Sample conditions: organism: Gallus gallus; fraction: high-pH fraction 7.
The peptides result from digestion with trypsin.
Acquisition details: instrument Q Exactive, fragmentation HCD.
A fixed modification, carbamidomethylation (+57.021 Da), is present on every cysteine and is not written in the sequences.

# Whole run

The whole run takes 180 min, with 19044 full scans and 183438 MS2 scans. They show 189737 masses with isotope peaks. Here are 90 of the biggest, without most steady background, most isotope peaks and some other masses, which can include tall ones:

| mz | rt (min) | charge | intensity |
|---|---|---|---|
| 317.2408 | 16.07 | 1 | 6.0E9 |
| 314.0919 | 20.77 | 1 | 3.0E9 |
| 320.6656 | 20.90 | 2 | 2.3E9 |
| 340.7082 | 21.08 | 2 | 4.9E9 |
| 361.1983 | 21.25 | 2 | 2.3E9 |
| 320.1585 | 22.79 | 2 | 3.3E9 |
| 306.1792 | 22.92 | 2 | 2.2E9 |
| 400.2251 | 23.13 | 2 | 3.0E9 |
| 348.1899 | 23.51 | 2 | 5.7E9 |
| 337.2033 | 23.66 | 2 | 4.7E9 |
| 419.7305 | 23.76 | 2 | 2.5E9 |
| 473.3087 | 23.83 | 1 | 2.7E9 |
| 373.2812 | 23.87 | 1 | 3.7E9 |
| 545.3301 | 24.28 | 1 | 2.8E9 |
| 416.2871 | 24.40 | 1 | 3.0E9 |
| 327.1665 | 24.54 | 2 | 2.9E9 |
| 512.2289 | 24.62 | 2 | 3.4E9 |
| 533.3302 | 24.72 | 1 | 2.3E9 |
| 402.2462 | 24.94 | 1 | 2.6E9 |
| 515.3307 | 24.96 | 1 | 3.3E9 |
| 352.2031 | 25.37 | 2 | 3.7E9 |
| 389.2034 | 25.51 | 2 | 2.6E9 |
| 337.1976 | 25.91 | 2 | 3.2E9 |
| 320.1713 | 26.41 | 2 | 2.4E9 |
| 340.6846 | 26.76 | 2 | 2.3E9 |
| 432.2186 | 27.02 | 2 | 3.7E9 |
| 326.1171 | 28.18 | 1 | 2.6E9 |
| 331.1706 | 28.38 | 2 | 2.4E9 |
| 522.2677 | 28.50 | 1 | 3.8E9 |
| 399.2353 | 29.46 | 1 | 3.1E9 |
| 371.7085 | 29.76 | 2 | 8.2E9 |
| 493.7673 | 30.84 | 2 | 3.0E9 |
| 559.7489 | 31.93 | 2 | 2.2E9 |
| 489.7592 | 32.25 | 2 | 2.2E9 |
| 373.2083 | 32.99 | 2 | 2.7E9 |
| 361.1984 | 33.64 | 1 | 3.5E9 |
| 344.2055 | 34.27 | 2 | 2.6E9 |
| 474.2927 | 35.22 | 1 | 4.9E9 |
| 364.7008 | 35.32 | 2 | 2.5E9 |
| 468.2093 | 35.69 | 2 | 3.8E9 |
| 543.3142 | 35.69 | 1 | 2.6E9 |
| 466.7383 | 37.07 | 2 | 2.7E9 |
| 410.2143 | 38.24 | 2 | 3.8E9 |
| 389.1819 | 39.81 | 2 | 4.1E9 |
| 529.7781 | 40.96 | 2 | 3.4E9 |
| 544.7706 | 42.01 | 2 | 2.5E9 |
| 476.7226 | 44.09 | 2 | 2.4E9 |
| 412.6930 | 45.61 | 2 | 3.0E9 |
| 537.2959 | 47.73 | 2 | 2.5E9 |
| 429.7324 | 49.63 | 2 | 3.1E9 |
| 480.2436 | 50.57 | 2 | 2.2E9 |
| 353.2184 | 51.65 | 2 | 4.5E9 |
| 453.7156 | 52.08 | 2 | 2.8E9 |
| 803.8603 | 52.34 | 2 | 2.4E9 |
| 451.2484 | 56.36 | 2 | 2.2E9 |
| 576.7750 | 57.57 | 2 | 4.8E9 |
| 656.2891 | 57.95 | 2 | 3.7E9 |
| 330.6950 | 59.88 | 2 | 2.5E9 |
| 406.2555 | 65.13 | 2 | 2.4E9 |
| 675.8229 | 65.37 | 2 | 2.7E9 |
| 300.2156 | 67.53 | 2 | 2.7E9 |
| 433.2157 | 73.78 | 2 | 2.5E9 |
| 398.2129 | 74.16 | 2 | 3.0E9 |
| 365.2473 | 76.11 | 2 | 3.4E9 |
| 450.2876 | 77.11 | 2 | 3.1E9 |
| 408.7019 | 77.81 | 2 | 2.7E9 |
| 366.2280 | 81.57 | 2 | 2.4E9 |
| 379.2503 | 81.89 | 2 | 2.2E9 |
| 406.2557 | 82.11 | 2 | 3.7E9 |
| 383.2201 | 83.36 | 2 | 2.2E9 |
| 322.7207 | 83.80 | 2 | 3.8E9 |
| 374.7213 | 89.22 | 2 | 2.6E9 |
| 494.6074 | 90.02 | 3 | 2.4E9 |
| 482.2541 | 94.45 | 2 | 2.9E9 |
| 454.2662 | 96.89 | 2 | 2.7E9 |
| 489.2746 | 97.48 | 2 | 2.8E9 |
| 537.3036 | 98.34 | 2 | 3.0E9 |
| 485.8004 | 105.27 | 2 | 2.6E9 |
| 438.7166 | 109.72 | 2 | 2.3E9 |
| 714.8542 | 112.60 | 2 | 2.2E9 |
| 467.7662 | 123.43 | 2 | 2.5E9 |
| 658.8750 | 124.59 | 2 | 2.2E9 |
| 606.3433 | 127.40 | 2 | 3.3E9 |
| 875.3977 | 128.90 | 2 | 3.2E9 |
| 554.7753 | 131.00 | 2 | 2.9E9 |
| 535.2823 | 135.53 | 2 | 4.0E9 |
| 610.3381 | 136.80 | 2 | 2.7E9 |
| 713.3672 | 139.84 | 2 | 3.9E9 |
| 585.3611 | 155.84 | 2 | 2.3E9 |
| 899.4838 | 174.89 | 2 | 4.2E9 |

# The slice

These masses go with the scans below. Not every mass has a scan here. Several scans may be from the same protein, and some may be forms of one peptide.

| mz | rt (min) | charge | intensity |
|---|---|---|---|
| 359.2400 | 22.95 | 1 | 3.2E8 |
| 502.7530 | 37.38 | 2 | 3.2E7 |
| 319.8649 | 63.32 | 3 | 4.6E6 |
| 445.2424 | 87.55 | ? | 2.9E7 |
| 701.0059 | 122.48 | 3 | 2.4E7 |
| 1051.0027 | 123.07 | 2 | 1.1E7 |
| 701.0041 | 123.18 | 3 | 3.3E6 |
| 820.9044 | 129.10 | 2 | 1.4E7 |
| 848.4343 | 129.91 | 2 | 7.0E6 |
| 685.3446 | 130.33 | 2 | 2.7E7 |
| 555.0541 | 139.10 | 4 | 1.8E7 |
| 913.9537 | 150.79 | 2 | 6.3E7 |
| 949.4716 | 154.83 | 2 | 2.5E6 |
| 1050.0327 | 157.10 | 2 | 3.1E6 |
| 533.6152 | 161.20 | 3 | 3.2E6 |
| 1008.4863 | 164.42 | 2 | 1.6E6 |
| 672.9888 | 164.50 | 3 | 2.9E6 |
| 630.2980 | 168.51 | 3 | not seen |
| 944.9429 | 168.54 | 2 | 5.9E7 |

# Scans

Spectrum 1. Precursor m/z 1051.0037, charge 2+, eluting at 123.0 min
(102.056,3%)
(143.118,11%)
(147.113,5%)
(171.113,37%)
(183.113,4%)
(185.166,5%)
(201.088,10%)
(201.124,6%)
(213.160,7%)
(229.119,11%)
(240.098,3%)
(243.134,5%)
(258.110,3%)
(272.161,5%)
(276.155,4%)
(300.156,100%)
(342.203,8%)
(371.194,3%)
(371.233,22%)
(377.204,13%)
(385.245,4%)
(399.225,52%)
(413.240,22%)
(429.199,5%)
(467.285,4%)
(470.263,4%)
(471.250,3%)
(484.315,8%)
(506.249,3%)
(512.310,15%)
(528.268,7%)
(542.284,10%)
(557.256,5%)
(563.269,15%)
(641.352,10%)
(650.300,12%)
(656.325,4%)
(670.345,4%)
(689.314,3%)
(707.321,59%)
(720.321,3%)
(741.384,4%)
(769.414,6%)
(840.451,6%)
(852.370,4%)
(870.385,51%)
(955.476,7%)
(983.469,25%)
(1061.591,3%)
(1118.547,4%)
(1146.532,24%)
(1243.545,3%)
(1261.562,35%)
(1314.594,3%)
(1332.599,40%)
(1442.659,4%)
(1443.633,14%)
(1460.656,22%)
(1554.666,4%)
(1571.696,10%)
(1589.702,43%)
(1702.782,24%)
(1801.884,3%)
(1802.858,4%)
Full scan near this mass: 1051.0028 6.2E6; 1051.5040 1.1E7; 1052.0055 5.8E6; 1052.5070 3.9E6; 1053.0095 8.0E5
Peak identities:
m/z 147.113: y1 +K
m/z 276.155: y2 +E
m/z 377.204: y3 +T
m/z 506.249: y4 +E
m/z 563.269: y5 +G
m/z 650.300: y6 +S
m/z 707.321: y7 +G
m/z 870.385: y8 +Y
m/z 983.469: y9 +L
m/z 1146.532: y10 +Y
m/z 1261.562: y11 +D
m/z 1332.599: y12 +A
m/z 1460.656: y13 +Q
m/z 1589.702: y14 +E
m/z 1702.782: y15 +I
m/z 171.113: b2 +VA
m/z 300.156: b3 +E
m/z 399.225: b4 +V
m/z 512.310: b5 +I
m/z 641.352: b6 +E
m/z 769.414: b7 +Q
m/z 840.451: b8 +A
m/z 955.476: b9 +D
m/z 1118.547: b10 +Y
m/z 689.314: y7-H2O
m/z 852.370: y8-H2O
m/z 1243.545: y11-H2O
m/z 1314.594: y12-H2O
m/z 1442.659: y13-H2O
m/z 1443.633: y13-NH3
m/z 1571.696: y14-H2O
m/z 143.118: a2
m/z 272.161: a3
m/z 484.315: a5
m/z 185.166: int. VI-CO
m/z 201.088: int. AE
m/z 201.124: int. EV-CO
m/z 213.160: int. VI
m/z 229.119: int. EV
m/z 240.098: int. EQ-H2O
m/z 243.134: int. IE
m/z 258.110: int. EQ
m/z 342.203: int. EVI
m/z 371.194: int. IEQ
m/z 413.240: int. AEVI
m/z 470.263: int. VIEQ
m/z 102.056: immonium E
Proposed sequence: VAEVIEQADYLYGSGETEK (near certain, 99%)
Protein: Regulator of microtubule dynamics protein 1 (RMDN1, A0A8V0YK88)

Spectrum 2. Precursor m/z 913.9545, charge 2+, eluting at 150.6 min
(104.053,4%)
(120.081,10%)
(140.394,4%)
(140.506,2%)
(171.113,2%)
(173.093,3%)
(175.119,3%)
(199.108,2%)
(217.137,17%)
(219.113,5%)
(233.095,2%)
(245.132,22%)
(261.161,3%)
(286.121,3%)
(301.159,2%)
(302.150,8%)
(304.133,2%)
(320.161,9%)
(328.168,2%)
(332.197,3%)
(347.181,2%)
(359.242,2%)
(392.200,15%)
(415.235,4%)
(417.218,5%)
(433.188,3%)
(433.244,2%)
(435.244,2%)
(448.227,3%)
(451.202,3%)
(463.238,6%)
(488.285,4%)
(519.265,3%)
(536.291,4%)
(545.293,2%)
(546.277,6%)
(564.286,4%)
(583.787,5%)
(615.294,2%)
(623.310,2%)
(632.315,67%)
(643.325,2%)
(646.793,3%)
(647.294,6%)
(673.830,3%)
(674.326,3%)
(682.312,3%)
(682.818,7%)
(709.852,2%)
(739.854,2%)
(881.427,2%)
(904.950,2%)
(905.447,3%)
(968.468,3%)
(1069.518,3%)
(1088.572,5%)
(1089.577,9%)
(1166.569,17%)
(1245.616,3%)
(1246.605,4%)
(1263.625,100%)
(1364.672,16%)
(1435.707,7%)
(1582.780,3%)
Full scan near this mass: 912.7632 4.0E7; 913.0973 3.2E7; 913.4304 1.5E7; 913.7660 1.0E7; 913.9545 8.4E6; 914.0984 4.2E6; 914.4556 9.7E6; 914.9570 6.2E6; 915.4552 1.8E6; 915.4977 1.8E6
Peak identities:
m/z 175.119: y1 +R
m/z 359.242: y3 +AL
m/z 488.285: y4 +E
m/z 968.468: y8
m/z 1069.518: y9 +T
m/z 1166.569: y10 +P
m/z 583.787: y10++
m/z 1263.625: y11 +P
m/z 632.315: y11++
m/z 1364.672: y12 +T
m/z 1435.707: y13 +A
m/z 1582.780: y14 +F
m/z 245.132: b2 +ML
m/z 392.200: b3 +F
m/z 463.238: b4 +A
m/z 564.286: b5 +T
m/z 1245.616: y11-H2O
m/z 1246.605: y11-NH3
m/z 623.310: y11-H2O++
m/z 673.830: y12-H2O++
m/z 674.326: y12-NH3++
m/z 546.277: b5-H2O
m/z 643.325: b6-H2O
m/z 217.137: a2
m/z 435.244: a4
m/z 536.291: a5
m/z 904.950: parent-H2O++
m/z 905.447: parent-NH3++
m/z 171.113: int. TP-CO
m/z 173.093: int. AT
m/z 199.108: int. TP
m/z 219.113: int. FA
m/z 261.161: int. LF
m/z 302.150: int. FAT-H2O
m/z 320.161: int. FAT
m/z 332.197: int. LFA
m/z 433.244: int. LFAT
m/z 104.053: immonium M
m/z 120.081: immonium F
Proposed sequence: MLFATPPTSTYEEALR (near certain, 99%)
Protein: Regulator of microtubule dynamics protein 1 (RMDN1, A0A8V0YK88)

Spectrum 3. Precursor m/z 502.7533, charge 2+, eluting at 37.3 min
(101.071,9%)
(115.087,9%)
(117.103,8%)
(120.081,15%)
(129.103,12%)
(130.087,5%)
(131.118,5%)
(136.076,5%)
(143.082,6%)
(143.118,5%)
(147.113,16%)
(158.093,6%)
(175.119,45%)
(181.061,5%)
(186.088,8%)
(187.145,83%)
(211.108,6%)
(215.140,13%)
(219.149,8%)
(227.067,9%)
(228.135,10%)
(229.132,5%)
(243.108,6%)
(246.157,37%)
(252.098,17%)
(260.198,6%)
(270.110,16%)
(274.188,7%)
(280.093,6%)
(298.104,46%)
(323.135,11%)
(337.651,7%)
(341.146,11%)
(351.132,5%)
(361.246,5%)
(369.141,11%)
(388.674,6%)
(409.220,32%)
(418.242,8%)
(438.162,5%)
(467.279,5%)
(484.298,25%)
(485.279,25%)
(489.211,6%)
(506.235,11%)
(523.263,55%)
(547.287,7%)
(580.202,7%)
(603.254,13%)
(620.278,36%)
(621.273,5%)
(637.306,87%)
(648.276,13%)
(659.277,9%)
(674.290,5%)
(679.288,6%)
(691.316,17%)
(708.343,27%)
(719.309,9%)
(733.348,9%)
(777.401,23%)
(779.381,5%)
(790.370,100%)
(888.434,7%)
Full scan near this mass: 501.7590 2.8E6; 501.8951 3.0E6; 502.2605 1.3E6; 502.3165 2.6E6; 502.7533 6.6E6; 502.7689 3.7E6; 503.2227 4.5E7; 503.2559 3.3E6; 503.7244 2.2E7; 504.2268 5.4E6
Peak identities:
m/z 175.119: y1 +R
m/z 418.242: y4 +GVS
m/z 547.287: y5 +E
m/z 733.348: y7 +GE
m/z 790.370: y8 +G
m/z 215.140: b2 +TL
m/z 158.093: y1-NH3
m/z 187.145: a2
m/z 228.135: int. LGG
Proposed sequence: TLGGEEGVSR (likely, 75%)
Protein: General transcription factor 3C polypeptide 5 (GTF3C5, A0A8V1AFN2), if the peptide is right

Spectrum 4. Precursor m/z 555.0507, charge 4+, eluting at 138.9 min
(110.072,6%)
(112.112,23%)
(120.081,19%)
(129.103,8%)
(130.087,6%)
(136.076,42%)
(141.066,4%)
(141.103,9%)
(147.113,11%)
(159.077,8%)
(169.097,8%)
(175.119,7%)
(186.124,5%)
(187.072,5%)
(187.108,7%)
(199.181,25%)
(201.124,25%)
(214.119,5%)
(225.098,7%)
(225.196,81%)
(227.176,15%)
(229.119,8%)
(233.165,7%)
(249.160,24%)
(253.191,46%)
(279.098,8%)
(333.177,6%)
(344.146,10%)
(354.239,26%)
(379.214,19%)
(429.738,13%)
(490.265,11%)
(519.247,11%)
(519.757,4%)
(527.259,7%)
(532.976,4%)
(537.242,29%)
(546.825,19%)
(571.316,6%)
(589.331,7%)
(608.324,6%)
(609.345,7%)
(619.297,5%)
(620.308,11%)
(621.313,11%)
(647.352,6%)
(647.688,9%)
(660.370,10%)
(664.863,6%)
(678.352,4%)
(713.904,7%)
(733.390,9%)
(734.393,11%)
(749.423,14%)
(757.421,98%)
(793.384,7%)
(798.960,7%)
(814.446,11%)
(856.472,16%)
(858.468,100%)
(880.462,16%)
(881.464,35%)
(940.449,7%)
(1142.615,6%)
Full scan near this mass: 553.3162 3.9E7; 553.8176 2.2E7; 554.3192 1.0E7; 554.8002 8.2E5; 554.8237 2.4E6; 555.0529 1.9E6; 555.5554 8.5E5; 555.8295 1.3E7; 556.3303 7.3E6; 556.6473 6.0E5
Peak identities: none
Proposed sequence: no reliable match

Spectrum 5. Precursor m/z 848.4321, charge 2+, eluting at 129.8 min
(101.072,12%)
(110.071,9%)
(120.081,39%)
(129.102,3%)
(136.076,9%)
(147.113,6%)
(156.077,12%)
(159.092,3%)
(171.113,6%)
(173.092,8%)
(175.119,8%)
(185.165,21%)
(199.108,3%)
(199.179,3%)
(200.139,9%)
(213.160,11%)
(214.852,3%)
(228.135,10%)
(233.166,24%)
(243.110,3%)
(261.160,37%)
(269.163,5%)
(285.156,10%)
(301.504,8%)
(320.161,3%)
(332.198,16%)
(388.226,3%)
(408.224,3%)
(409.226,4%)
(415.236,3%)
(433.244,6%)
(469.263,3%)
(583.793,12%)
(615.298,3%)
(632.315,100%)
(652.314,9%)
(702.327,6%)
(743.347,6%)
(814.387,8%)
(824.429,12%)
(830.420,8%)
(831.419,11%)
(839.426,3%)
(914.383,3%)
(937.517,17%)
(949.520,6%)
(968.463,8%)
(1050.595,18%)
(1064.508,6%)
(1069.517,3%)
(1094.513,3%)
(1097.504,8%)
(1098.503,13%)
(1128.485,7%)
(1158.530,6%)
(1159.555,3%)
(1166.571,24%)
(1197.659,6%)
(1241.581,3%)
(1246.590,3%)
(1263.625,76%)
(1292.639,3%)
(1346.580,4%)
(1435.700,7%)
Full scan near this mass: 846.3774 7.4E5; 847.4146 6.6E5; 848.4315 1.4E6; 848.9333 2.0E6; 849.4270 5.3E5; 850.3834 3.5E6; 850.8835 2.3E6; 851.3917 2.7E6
Compared with scan 2, the neutral mass is about 131.04 Da lighter. Shared peaks include scan 2's y1, y8, y9, y10, y10++, y11, y11++ and y13. Shifted by that mass: that scan's b3 to 261.160 (b2 here), b4 to 332.198 (b3 here), b5 to 433.244 (b4 here).
Peak identities:
m/z 175.119: y1 +R
m/z 968.463: y8
m/z 1069.517: y9 +T
m/z 1166.571: y10 +P
m/z 583.793: y10++
m/z 1263.625: y11 +P
m/z 632.315: y11++
m/z 1435.700: y13 +AT
m/z 261.160: b2 +LF
m/z 332.198: b3 +A
m/z 433.244: b4 +T
m/z 1246.590: y11-NH3
m/z 415.236: b4-H2O
m/z 233.166: a2
m/z 839.426: parent-H2O++
m/z 171.113: int. TP-CO
m/z 173.092: int. AT
m/z 199.108: int. TP
m/z 320.161: int. FAT
m/z 120.081: immonium F
m/z 136.076: immonium Y
Proposed sequence: LFATPPTSTYEEALR (near certain, 99%)
Protein: Regulator of microtubule dynamics protein 1 (RMDN1, A0A8V0YK88)

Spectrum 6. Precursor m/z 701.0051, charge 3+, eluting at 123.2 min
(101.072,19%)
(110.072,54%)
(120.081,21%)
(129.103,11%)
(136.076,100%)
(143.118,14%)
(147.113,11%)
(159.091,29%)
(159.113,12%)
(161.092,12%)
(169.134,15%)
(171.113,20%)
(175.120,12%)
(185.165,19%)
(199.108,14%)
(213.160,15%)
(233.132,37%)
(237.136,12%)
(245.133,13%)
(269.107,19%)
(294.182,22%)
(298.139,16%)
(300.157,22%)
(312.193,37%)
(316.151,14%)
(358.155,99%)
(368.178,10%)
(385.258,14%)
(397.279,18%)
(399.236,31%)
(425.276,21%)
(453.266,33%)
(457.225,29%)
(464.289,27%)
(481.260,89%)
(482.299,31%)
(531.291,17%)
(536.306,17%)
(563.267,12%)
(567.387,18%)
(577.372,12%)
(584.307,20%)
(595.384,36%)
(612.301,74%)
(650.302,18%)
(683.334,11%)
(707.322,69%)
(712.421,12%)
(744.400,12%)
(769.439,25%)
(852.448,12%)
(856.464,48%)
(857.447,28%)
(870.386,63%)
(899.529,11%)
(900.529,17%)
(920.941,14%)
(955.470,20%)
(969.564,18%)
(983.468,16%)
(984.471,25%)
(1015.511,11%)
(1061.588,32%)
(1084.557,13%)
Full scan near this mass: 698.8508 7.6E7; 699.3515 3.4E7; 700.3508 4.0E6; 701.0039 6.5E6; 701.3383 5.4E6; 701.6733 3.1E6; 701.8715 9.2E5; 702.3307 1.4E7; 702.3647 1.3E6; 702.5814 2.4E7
The same neutral mass as scan 1, in a different charge state and at about the same time. Shared peaks include that scan's b3, b9, y1, y5, y6, y7, y8 and y9.
Peak identities:
m/z 147.113: y1 +K
m/z 563.267: y5
m/z 650.302: y6 +S
m/z 707.322: y7 +G
m/z 870.386: y8 +Y
m/z 983.468: y9 +L
m/z 171.113: b2 +VA
m/z 300.157: b3 +E
m/z 955.470: b9
m/z 129.103: y1-H2O
m/z 143.118: a2
m/z 101.072: immonium Q
m/z 136.076: immonium Y
Proposed sequence: VAEVIEQADYLYGSGETEK (near certain, 99%)
Protein: Regulator of microtubule dynamics protein 1 (RMDN1, A0A8V0YK88)

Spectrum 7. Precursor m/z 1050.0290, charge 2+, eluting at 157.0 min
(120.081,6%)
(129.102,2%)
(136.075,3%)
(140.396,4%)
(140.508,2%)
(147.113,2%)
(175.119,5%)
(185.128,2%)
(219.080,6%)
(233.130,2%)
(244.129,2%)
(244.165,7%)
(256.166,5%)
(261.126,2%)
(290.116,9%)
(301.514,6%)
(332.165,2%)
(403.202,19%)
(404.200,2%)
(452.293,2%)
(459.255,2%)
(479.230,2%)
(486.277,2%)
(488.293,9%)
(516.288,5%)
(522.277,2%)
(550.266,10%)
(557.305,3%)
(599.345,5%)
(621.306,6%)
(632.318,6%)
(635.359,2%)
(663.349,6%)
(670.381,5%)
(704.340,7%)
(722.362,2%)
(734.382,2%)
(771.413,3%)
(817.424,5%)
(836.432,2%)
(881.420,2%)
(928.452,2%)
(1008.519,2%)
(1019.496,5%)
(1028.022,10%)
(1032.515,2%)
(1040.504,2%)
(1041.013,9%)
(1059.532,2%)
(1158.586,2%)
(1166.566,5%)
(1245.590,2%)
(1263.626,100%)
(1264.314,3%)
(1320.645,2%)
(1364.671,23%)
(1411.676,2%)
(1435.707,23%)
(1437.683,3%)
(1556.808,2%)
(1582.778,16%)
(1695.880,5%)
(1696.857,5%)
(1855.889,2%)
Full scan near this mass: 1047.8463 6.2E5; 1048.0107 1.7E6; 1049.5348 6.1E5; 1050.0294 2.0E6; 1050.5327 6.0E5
Peak identities:
m/z 175.119: y1 +R
m/z 881.420: y7
m/z 1166.566: y10 +PTS
m/z 1263.626: y11 +P
m/z 632.318: y11++
m/z 1364.671: y12 +T
m/z 1435.707: y13 +A
m/z 1582.778: y14 +F
m/z 1695.880: y15 +L
m/z 185.128: b2 +IA
m/z 256.166: b3 +A
m/z 403.202: b4 +M(ox)
m/z 516.288: b5 +L
m/z 663.349: b6 +F
m/z 734.382: b7 +A
m/z 1245.590: y11-H2O
m/z 817.424: b8-H2O
m/z 488.293: a5
m/z 635.359: a6
m/z 1041.013: parent-NH3++
m/z 219.080: int. AM(ox)
m/z 233.130: int. M(ox)L-CO
m/z 261.126: int. M(ox)L
m/z 290.116: int. AAM(ox)
m/z 332.165: int. AM(ox)L
m/z 479.230: int. AM(ox)LF
m/z 120.081: immonium F
m/z 136.075: immonium Y
Proposed sequence: IAAM(ox)LFATPPTSTYEEALR isolated at M+1 (near certain, 99%)
Protein: Regulator of microtubule dynamics protein 1 (RMDN1, A0A8V0YK88)

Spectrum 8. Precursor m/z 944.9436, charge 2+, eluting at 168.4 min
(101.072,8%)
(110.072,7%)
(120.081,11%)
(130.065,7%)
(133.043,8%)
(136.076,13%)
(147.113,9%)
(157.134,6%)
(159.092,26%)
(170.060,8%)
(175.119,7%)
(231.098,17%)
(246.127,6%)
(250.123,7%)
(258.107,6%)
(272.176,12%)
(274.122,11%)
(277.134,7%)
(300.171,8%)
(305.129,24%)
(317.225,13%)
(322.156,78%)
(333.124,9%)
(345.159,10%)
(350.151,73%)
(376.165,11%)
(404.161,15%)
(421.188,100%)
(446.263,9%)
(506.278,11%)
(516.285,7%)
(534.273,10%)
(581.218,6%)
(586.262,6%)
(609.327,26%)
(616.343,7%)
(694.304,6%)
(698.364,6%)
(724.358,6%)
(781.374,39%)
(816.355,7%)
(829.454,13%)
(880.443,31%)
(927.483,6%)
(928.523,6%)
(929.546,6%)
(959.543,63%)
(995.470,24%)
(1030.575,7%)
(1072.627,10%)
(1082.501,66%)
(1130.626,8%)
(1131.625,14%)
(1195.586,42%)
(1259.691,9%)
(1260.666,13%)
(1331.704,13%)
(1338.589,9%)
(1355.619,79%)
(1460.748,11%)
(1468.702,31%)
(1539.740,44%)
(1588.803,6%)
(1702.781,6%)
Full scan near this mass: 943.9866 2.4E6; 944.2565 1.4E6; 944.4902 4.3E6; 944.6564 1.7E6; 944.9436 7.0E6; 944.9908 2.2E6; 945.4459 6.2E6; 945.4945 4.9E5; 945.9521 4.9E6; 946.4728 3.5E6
Peak identities:
m/z 147.113: y1 +K
m/z 446.263: y4 +EGI
m/z 609.327: y5 +Y
m/z 724.358: y6 +D
m/z 781.374: y7 +G
m/z 880.443: y8 +V
m/z 995.470: y9 +D
m/z 1082.501: y10 +S
m/z 1195.586: y11 +L
m/z 1355.619: y12 +C
m/z 1468.702: y13 +I
m/z 1539.740: y14 +A
m/z 350.151: b2 +WY
m/z 421.188: b3 +A
m/z 534.273: b4 +I
m/z 694.304: b5 +C
m/z 1338.589: y12-NH3
m/z 322.156: a2
m/z 506.278: a4
m/z 246.127: int. IC-CO
m/z 274.122: int. IC
m/z 345.159: int. AIC
m/z 133.043: immonium C(cam)
m/z 136.076: immonium Y
m/z 159.092: immonium W
Proposed sequence: WYAICLSDVGDYEGIK (very likely, 90%) / WYAICISDVGDYEGIK (long shot, 5%)
The sequence fits with Ile and with Leu.
Protein: Regulator of microtubule dynamics protein 1 (RMDN1, A0A8V0YK88)
Likely also present: WLQEAETTVNVLADAAR (2+), giving y1 175.119, b2 300.171, y6 616.343, y8 829.454, y9 928.523, y11 1130.626

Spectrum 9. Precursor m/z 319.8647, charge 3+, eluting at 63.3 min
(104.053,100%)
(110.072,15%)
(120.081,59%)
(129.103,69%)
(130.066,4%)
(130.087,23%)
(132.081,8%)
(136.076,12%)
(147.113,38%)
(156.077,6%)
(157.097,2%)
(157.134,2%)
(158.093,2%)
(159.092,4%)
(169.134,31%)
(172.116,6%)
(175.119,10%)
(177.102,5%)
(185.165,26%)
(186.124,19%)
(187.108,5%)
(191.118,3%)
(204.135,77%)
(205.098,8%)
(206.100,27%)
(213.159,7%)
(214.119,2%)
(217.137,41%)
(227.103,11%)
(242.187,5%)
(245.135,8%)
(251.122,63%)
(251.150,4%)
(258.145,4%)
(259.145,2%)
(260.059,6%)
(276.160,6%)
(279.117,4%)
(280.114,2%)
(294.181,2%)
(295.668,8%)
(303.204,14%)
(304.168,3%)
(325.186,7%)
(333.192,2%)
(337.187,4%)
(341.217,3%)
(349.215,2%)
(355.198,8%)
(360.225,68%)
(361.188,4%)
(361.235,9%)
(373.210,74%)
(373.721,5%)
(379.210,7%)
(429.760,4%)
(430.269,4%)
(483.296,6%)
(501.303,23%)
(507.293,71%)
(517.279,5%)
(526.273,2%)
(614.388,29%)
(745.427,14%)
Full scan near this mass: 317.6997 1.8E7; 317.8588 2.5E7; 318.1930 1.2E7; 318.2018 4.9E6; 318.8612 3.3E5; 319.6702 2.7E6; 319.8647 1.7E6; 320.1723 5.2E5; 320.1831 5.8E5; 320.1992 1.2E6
Peak identities:
m/z 147.113: y1 +K
m/z 373.210: y3 +PE
m/z 187.108: y3++
m/z 501.303: y4 +K
m/z 614.388: y5 +L
m/z 745.427: y6 +M
m/z 429.760: y7++ +L
m/z 213.159: b2 +VL
m/z 129.103: y1-H2O
m/z 130.087: y1-NH3
m/z 258.145: y2-H2O
m/z 130.066: y2-NH3++
m/z 355.198: y3-H2O
m/z 483.296: y4-H2O
m/z 185.165: a2
m/z 104.053: immonium M
Proposed sequence: VLMLKPEK (very likely, 95%)
Protein: General transcription factor 3C polypeptide 5 (GTF3C5, A0A8V1AFN2)

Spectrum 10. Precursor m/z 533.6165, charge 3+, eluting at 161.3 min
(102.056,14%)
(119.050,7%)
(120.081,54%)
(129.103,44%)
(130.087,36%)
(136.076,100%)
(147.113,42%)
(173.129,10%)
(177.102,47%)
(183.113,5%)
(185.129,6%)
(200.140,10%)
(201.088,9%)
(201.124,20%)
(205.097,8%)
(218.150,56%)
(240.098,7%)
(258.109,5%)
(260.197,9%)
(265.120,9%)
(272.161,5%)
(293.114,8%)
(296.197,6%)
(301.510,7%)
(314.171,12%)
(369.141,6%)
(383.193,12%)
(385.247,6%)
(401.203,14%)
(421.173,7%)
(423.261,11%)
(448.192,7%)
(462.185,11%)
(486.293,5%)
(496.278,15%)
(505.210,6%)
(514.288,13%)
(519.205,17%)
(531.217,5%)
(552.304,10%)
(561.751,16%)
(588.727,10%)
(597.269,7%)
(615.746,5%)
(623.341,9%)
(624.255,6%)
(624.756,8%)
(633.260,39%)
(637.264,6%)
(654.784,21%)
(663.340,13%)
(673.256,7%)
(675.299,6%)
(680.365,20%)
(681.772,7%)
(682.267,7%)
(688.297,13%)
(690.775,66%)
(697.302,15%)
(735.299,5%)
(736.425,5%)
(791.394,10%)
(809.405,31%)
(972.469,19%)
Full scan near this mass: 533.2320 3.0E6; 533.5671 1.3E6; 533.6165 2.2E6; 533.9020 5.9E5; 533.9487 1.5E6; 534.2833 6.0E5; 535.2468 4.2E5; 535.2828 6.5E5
Peak identities:
m/z 147.113: y1 +K
m/z 260.197: y2 +L
m/z 423.261: y3 +Y
m/z 552.304: y4 +E
m/z 680.365: y5 +Q
m/z 809.405: y6 +E
m/z 972.469: y7 +Y
m/z 201.124: b2 +LS
m/z 385.247: b4 +LA
m/z 514.288: b5 +E
m/z 129.103: y1-H2O
m/z 130.087: y1-NH3
m/z 663.340: y5-NH3
m/z 791.394: y6-H2O
m/z 183.113: b2-H2O
m/z 296.197: b3-H2O
m/z 496.278: b5-H2O
m/z 173.129: a2
m/z 486.293: a5
m/z 272.161: int. SLA
m/z 314.171: int. LAE
m/z 401.203: int. SLAE
m/z 421.173: int. YEQ
m/z 102.056: immonium E
m/z 136.076: immonium Y
Proposed sequence: LSLAEIYEQEYLK (very likely, 90%) / LSLAEIYEQEYIK (long shot, 5%)
The sequence fits with Ile and with Leu.
Protein: U3 small nucleolar ribonucleoprotein protein MPP10 (MPHOSPH10, A0A8V0ZUM7)

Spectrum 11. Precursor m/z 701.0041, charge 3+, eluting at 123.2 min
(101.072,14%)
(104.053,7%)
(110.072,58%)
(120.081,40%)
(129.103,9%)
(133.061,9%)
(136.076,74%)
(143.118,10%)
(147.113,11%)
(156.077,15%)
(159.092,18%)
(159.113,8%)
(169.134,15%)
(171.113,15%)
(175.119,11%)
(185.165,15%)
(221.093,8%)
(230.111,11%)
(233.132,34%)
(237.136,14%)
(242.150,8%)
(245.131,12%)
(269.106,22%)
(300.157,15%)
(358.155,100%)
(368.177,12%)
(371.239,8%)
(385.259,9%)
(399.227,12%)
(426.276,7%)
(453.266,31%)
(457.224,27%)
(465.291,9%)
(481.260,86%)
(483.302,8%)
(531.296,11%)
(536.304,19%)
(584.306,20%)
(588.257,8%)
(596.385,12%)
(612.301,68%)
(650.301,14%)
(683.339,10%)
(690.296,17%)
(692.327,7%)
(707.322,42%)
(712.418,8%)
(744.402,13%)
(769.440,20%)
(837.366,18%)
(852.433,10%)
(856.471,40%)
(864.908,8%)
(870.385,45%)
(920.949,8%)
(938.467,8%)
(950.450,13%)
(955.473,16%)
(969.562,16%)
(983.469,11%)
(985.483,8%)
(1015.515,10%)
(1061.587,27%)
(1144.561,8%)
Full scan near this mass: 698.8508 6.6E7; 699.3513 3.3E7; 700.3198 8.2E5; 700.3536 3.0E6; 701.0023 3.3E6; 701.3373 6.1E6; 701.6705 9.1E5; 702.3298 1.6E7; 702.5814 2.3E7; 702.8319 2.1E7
The same neutral mass as scan 1, in a different charge state and at about the same time. The peaks in common include scan 1's b3, b4, b9, y1, y6, y7, y8 and y9.
Peak identities:
m/z 147.113: y1 +K
m/z 650.301: y6
m/z 707.322: y7 +G
m/z 870.385: y8 +Y
m/z 983.469: y9 +L
m/z 171.113: b2 +VA
m/z 300.157: b3 +E
m/z 399.227: b4 +V
m/z 955.473: b9
m/z 129.103: y1-H2O
m/z 690.296: y7-NH3
m/z 143.118: a2
m/z 101.072: immonium Q
m/z 136.076: immonium Y
Proposed sequence: VAEVIEQADYLYGSGETEK (near certain, 99%)
Protein: Regulator of microtubule dynamics protein 1 (RMDN1, A0A8V0YK88)

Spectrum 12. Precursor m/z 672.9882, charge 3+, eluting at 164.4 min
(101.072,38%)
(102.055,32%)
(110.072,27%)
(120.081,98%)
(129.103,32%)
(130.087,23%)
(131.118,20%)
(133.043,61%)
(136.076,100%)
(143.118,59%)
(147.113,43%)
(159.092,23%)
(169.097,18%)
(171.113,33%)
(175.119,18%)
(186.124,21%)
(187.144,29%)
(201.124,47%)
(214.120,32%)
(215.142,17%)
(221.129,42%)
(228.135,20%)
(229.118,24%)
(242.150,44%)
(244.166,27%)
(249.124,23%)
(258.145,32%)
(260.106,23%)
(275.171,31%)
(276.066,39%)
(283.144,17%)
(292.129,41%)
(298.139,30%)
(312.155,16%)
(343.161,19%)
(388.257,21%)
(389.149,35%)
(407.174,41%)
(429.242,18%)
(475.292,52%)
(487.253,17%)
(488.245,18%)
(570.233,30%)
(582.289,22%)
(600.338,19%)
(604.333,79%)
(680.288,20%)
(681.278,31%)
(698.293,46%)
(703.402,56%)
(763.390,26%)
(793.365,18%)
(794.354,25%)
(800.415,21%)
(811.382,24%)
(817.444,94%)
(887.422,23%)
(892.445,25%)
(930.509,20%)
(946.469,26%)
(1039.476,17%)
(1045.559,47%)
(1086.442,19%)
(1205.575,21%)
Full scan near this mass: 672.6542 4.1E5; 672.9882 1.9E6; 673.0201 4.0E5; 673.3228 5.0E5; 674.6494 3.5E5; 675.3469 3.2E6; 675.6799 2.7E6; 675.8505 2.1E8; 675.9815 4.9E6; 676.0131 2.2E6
Peak identities:
m/z 147.113: y1 +K
m/z 275.171: y2 +Q
m/z 388.257: y3 +L
m/z 475.292: y4 +S
m/z 604.333: y5 +E
m/z 703.402: y6 +V
m/z 817.444: y7 +N
m/z 930.509: y8 +L
m/z 1045.559: y9 +D
m/z 1205.575: y10 +C
m/z 260.106: b2 +QM
m/z 407.174: b3 +F
m/z 570.233: b4 +Y
m/z 698.293: b5 +Q
m/z 811.382: b6 +L
m/z 1086.442: b8 +CD
m/z 129.103: y1-H2O
m/z 130.087: y1-NH3
m/z 258.145: y2-NH3
m/z 800.415: y7-NH3
m/z 680.288: b5-H2O
m/z 681.278: b5-NH3
m/z 793.365: b6-H2O
m/z 794.354: b6-NH3
m/z 101.072: a1
m/z 186.124: int. NV-CO
m/z 201.124: int. SL
m/z 214.120: int. NV
m/z 228.135: int. LN
m/z 229.118: int. DL
m/z 242.150: int. QL
m/z 276.066: int. CD
m/z 292.129: int. YQ
m/z 343.161: int. DLN
m/z 389.149: int. LCD
m/z 102.055: immonium E
m/z 120.081: immonium F
m/z 133.043: immonium C(cam)
m/z 136.076: immonium Y
Proposed sequence: QMFYQLCDLNVESLQK isolated at M+1 (near certain, 99%)
Protein: General transcription factor 3C polypeptide 5 (GTF3C5, A0A8V1AFN2)

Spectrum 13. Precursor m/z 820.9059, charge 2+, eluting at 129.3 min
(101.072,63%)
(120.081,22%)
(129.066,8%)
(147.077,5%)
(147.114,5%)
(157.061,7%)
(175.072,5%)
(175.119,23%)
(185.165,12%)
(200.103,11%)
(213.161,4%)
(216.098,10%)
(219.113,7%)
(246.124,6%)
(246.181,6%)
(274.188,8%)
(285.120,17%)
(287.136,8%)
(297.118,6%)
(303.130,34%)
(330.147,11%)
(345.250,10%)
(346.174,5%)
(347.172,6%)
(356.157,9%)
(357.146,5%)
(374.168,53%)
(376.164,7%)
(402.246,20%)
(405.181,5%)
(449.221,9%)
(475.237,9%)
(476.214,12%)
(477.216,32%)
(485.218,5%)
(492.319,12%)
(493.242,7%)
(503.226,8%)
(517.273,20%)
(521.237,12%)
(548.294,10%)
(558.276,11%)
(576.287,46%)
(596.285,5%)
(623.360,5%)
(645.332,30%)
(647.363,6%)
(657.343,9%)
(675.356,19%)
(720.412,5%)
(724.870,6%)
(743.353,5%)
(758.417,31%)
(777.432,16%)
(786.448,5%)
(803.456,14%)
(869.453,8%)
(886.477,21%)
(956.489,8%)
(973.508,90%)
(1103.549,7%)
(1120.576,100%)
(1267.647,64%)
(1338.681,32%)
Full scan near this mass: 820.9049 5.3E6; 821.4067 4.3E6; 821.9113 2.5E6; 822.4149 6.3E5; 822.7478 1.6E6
Peak identities:
m/z 175.119: y1 +R
m/z 274.188: y2 +V
m/z 402.246: y3 +Q
m/z 517.273: y4 +D
m/z 645.332: y5 +Q
m/z 758.417: y6 +L
m/z 886.477: y7 +Q
m/z 973.508: y8 +S
m/z 1120.576: y9 +F
m/z 1267.647: y10 +F
m/z 1338.681: y11 +A
m/z 175.072: b2 +SS
m/z 303.130: b3 +Q
m/z 374.168: b4 +A
m/z 521.237: b5 +F
m/z 869.453: y7-NH3
m/z 956.489: y8-NH3
m/z 1103.549: y9-NH3
m/z 724.870: y12-H2O++
m/z 157.061: b2-H2O
m/z 285.120: b3-H2O
m/z 356.157: b4-H2O
m/z 503.226: b5-H2O
m/z 147.077: a2
m/z 346.174: a4
m/z 493.242: a5
m/z 200.103: int. QA
m/z 216.098: int. SQ
m/z 219.113: int. AF
m/z 287.136: int. SQA
m/z 347.172: int. QAF
m/z 101.072: immonium Q
m/z 120.081: immonium F
Proposed sequence: SSQAFFSQLQDQVR (near certain, 99%)
Protein: U3 small nucleolar ribonucleoprotein protein MPP10 (MPHOSPH10, A0A8V0ZUM7)

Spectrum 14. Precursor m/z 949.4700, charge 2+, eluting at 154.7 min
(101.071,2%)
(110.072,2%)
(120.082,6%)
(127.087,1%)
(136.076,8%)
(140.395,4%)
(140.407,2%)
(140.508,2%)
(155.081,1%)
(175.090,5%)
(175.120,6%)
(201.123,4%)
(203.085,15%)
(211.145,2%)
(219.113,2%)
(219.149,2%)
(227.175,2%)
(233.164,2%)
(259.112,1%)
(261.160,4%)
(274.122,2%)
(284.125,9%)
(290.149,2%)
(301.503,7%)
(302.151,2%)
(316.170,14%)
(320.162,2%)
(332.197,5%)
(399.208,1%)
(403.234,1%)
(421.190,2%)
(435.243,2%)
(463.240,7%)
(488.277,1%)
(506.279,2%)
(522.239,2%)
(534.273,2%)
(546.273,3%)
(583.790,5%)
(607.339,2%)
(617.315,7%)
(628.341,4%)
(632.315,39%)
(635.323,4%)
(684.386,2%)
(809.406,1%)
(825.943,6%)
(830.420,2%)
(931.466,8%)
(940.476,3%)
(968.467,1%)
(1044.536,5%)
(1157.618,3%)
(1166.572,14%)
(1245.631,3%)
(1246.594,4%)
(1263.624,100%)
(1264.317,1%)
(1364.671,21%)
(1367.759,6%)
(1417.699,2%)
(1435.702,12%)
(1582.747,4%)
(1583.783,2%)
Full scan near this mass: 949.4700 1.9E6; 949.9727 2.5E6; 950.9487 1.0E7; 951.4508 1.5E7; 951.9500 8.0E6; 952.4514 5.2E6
Against scan 2, the neutral mass is about 71.03 Da heavier. Recurring here: scan 2's y4, y8, y10, y10++, y11, y11++, y12 and y13. Shifted by that mass: scan 2's b2 to 316.170 (b3 here), b3 to 463.240 (b4 here), b4 to 534.273 (b5 here), b5 to 635.323 (b6 here).
Peak identities:
m/z 175.120: y1 +R
m/z 488.277: y4 +EAL
m/z 968.467: y8
m/z 1166.572: y10 +PT
m/z 583.790: y10++
m/z 1263.624: y11 +P
m/z 632.315: y11++
m/z 1364.671: y12 +T
m/z 1435.702: y13 +A
m/z 203.085: b2 +AM
m/z 316.170: b3 +L
m/z 463.240: b4 +F
m/z 534.273: b5 +A
m/z 635.323: b6 +T
m/z 1245.631: y11-H2O
m/z 1246.594: y11-NH3
m/z 1417.699: y13-H2O
m/z 175.090: a2
m/z 435.243: a4
m/z 506.279: a5
m/z 940.476: parent-H2O++
m/z 219.113: int. FA
m/z 233.164: int. LF-CO
m/z 261.160: int. LF
m/z 302.151: int. FAT-H2O
m/z 320.162: int. FAT
m/z 332.197: int. LFA
m/z 120.082: immonium F
m/z 136.076: immonium Y
Proposed sequence: AMLFATPPTSTYEEALR (near certain, 99%)
Protein: Regulator of microtubule dynamics protein 1 (RMDN1, A0A8V0YK88)

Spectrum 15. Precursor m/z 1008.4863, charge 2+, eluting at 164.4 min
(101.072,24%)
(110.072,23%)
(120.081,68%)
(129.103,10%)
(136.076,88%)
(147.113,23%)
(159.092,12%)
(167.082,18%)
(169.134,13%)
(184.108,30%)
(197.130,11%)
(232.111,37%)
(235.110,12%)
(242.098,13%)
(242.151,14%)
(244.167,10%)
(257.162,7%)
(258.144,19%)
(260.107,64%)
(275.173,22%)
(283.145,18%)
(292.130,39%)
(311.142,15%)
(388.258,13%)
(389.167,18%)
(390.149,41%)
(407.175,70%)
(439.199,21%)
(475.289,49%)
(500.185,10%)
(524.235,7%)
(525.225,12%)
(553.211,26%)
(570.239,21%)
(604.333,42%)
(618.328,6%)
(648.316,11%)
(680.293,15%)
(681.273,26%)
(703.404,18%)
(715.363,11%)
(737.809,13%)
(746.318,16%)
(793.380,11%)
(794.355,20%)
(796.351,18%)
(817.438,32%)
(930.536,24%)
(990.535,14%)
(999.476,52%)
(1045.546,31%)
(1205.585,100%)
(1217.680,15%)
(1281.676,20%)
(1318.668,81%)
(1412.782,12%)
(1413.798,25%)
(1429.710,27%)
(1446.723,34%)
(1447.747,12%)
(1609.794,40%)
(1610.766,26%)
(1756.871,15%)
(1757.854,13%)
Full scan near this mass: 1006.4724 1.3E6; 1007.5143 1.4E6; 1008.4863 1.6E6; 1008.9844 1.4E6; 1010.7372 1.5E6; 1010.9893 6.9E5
Peak identities:
m/z 147.113: y1 +K
m/z 275.173: y2 +Q
m/z 388.258: y3 +L
m/z 475.289: y4 +S
m/z 604.333: y5 +E
m/z 703.404: y6 +V
m/z 817.438: y7 +N
m/z 930.536: y8 +L
m/z 1045.546: y9 +D
m/z 1205.585: y10 +C
m/z 1318.668: y11 +L
m/z 1446.723: y12 +Q
m/z 1609.794: y13 +Y
m/z 1756.871: y14 +F
m/z 260.107: b2 +QM
m/z 407.175: b3 +F
m/z 570.239: b4 +Y
m/z 129.103: y1-H2O
m/z 257.162: y2-H2O
m/z 258.144: y2-NH3
m/z 1429.710: y12-NH3
m/z 715.363: y12-NH3++
m/z 242.098: b2-H2O
m/z 389.167: b3-H2O
m/z 390.149: b3-NH3
m/z 553.211: b4-NH3
m/z 680.293: b5-H2O
m/z 681.273: b5-NH3
m/z 793.380: b6-H2O
m/z 794.355: b6-NH3
m/z 101.072: a1
m/z 232.111: a2
m/z 999.476: parent-H2O++
m/z 242.151: int. QL
m/z 283.145: int. FY-CO
m/z 292.130: int. YQ
m/z 311.142: int. FY
m/z 439.199: int. FYQ
m/z 120.081: immonium F
m/z 136.076: immonium Y
Proposed sequence: QMFYQLCDLNVESLQK (near certain, 99%)
Protein: General transcription factor 3C polypeptide 5 (GTF3C5, A0A8V1AFN2)

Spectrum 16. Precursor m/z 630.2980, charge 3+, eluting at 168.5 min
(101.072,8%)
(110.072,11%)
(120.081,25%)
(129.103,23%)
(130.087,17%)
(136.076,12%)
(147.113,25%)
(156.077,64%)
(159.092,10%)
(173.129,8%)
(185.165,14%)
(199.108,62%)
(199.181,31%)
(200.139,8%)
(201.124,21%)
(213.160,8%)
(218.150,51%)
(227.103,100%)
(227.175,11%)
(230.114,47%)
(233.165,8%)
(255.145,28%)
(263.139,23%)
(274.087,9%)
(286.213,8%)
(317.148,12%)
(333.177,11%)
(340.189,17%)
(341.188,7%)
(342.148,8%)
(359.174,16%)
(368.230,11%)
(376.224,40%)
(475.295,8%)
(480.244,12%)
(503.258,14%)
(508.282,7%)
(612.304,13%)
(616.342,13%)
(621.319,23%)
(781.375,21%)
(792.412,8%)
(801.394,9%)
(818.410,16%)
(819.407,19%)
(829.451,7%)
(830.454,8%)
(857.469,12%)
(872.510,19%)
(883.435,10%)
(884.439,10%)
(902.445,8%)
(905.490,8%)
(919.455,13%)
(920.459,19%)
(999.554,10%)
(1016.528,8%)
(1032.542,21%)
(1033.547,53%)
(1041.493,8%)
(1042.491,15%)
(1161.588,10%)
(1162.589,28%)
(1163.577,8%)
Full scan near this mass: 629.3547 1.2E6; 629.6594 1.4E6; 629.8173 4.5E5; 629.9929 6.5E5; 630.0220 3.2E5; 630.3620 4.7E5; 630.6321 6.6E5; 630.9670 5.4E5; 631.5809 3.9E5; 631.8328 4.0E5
Peak identities:
m/z 147.113: y1 +K
m/z 218.150: y2 +A
m/z 333.177: y3 +D
m/z 480.244: y4 +F
m/z 129.103: y1-H2O
m/z 130.087: y1-NH3
m/z 200.139: y2-H2O
m/z 201.124: y2-NH3
m/z 120.081: immonium F
Proposed sequence: KVDPFDSSKSCASFDAK (likely, 75%)

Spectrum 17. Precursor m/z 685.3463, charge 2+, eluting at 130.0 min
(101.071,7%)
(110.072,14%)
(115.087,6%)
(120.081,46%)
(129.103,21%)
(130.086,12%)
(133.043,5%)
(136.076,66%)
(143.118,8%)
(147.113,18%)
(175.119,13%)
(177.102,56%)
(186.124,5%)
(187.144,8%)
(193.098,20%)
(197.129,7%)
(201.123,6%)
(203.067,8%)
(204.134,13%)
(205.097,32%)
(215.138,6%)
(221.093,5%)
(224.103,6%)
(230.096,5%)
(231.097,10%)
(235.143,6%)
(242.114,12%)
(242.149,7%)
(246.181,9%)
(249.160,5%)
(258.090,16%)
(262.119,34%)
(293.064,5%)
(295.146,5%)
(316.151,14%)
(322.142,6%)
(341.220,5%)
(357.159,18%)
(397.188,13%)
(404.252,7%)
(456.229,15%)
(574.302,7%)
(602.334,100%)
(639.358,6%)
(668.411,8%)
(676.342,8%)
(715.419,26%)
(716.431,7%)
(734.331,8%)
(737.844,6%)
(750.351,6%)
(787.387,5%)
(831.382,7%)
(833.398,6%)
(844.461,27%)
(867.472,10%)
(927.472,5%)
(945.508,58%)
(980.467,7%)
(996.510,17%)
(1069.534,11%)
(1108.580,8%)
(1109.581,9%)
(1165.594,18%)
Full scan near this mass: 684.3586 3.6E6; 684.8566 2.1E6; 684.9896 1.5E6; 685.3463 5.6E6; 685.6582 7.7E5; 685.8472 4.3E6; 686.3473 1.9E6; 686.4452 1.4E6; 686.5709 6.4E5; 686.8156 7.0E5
Peak identities:
m/z 147.113: y1 +K
m/z 246.181: y2 +V
m/z 602.334: y5 +PCV
m/z 715.419: y6 +I
m/z 844.461: y7 +E
m/z 945.508: y8 +T
m/z 1108.580: y9 +Y
m/z 1165.594: y10 +G
m/z 205.097: b2 +GF
m/z 262.119: b3 +G
m/z 129.103: y1-H2O
m/z 130.086: y1-NH3
m/z 750.351: b7-H2O
m/z 177.102: a2
m/z 676.342: parent-H2O++
m/z 193.098: int. GY-CO
m/z 221.093: int. GY
m/z 230.096: int. PC-CO
m/z 231.097: int. TE
m/z 258.090: int. PC
m/z 322.142: int. GYT
m/z 357.159: int. PCV
m/z 456.229: int. PCVV
m/z 120.081: immonium F
m/z 133.043: immonium C(cam)
m/z 136.076: immonium Y
m/z 1109.581: y9 iso1
Proposed sequence: GFGYTEIPCVVK (near certain, 99%)
Protein: Phosphopantothenoylcysteine decarboxylase (PPCDC, A0A8V0ZNQ6)

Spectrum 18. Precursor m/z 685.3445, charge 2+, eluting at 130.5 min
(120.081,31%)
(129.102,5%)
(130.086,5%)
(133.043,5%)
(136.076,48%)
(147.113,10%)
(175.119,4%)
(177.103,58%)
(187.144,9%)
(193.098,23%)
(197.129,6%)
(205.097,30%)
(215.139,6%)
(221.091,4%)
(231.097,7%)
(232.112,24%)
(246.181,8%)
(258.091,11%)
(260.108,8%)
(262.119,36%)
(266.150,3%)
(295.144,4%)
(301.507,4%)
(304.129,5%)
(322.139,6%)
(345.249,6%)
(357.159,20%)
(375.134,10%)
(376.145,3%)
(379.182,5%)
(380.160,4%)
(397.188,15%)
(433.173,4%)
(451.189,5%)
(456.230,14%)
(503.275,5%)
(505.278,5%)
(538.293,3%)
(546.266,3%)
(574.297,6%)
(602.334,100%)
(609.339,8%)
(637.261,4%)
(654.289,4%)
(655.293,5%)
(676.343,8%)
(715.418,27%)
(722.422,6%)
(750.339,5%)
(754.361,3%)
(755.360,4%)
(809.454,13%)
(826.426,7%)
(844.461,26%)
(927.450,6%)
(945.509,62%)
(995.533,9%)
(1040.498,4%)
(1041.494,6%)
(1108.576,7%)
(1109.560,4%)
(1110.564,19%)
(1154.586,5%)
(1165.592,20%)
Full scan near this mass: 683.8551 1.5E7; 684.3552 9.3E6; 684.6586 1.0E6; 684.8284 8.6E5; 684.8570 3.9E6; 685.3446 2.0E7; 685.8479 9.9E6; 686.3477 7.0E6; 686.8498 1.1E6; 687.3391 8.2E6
Same precursor as scan 17. Shared peaks include that scan's y1, y2, y5, y6, y7, y8, y9 and y10.
Peak identities:
m/z 147.113: y1 +K
m/z 246.181: y2 +V
m/z 345.249: y3 +V
m/z 505.278: y4 +C
m/z 602.334: y5 +P
m/z 715.418: y6 +I
m/z 844.461: y7 +E
m/z 945.509: y8 +T
m/z 1108.576: y9 +Y
m/z 1165.592: y10 +G
m/z 205.097: b2 +GF
m/z 262.119: b3 +G
m/z 129.102: y1-H2O
m/z 130.086: y1-NH3
m/z 574.297: y10-H2O++
m/z 637.261: b6-H2O
m/z 177.103: a2
m/z 676.343: parent-H2O++
m/z 193.098: int. GY-CO
m/z 221.091: int. GY
m/z 231.097: int. TE
m/z 232.112: int. CV-CO
m/z 258.091: int. PC
m/z 260.108: int. CV
m/z 304.129: int. GYT-H2O
m/z 322.139: int. GYT
m/z 357.159: int. PCV
m/z 456.230: int. PCVV
m/z 120.081: immonium F
m/z 133.043: immonium C(cam)
m/z 136.076: immonium Y
Proposed sequence: GFGYTEIPCVVK (near certain, 99%)
Protein: Phosphopantothenoylcysteine decarboxylase (PPCDC, A0A8V0ZNQ6)

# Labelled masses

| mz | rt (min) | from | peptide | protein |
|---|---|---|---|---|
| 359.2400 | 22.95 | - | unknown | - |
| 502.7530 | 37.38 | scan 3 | TLGGEEGVSR (uncertain) | GTF3C5, if the peptide is right |
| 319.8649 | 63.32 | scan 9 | VLMLKPEK | GTF3C5 |
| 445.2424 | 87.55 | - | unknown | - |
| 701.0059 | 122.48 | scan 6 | VAEVIEQADYLYGSGETEK | RMDN1 |
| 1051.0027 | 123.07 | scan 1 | VAEVIEQADYLYGSGETEK | RMDN1 |
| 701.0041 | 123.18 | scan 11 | VAEVIEQADYLYGSGETEK | RMDN1 |
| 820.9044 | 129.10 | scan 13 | SSQAFFSQLQDQVR | MPHOSPH10 |
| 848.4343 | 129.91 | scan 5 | LFATPPTSTYEEALR | RMDN1 |
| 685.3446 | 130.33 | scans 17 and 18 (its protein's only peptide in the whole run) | GFGYTEIPCVVK | PPCDC (rests on one peptide) |
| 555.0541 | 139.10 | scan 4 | unknown | - |
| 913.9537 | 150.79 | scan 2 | MLFATPPTSTYEEALR | RMDN1 |
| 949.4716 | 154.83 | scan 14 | AMLFATPPTSTYEEALR | RMDN1 |
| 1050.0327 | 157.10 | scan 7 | IAAM(ox)LFATPPTSTYEEALR isolated at M+1 | RMDN1 |
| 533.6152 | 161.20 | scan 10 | LSLAEIYEQEYLK | MPHOSPH10 |
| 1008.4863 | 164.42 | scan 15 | QMFYQLCDLNVESLQK | GTF3C5 |
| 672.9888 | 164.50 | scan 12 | QMFYQLCDLNVESLQK isolated at M+1 | GTF3C5 |
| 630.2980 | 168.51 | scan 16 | KVDPFDSSKSCASFDAK (uncertain) | - |
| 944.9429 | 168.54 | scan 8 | WYAICLSDVGDYEGIK | RMDN1 |

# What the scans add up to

- Scans 1, 2, 5, 6, 7, 8, 11 and 14: 6 peptides of Regulator of microtubule dynamics protein 1 (RMDN1, A0A8V0YK88). These scans cover residues 80-98, 163-178 and 225-243 of its 307 residues.
- Scans 9, 12 and 15: 2 peptides of General transcription factor 3C polypeptide 5 (GTF3C5, A0A8V1AFN2). These scans cover residues 143-150 and 398-413 of its 509 residues. Scan 3 may belong here too.
- Scans 10 and 13: 2 peptides of U3 small nucleolar ribonucleoprotein protein MPP10 (MPHOSPH10, A0A8V0ZUM7). These scans cover residues 431-443 and 606-619 of its 645 residues.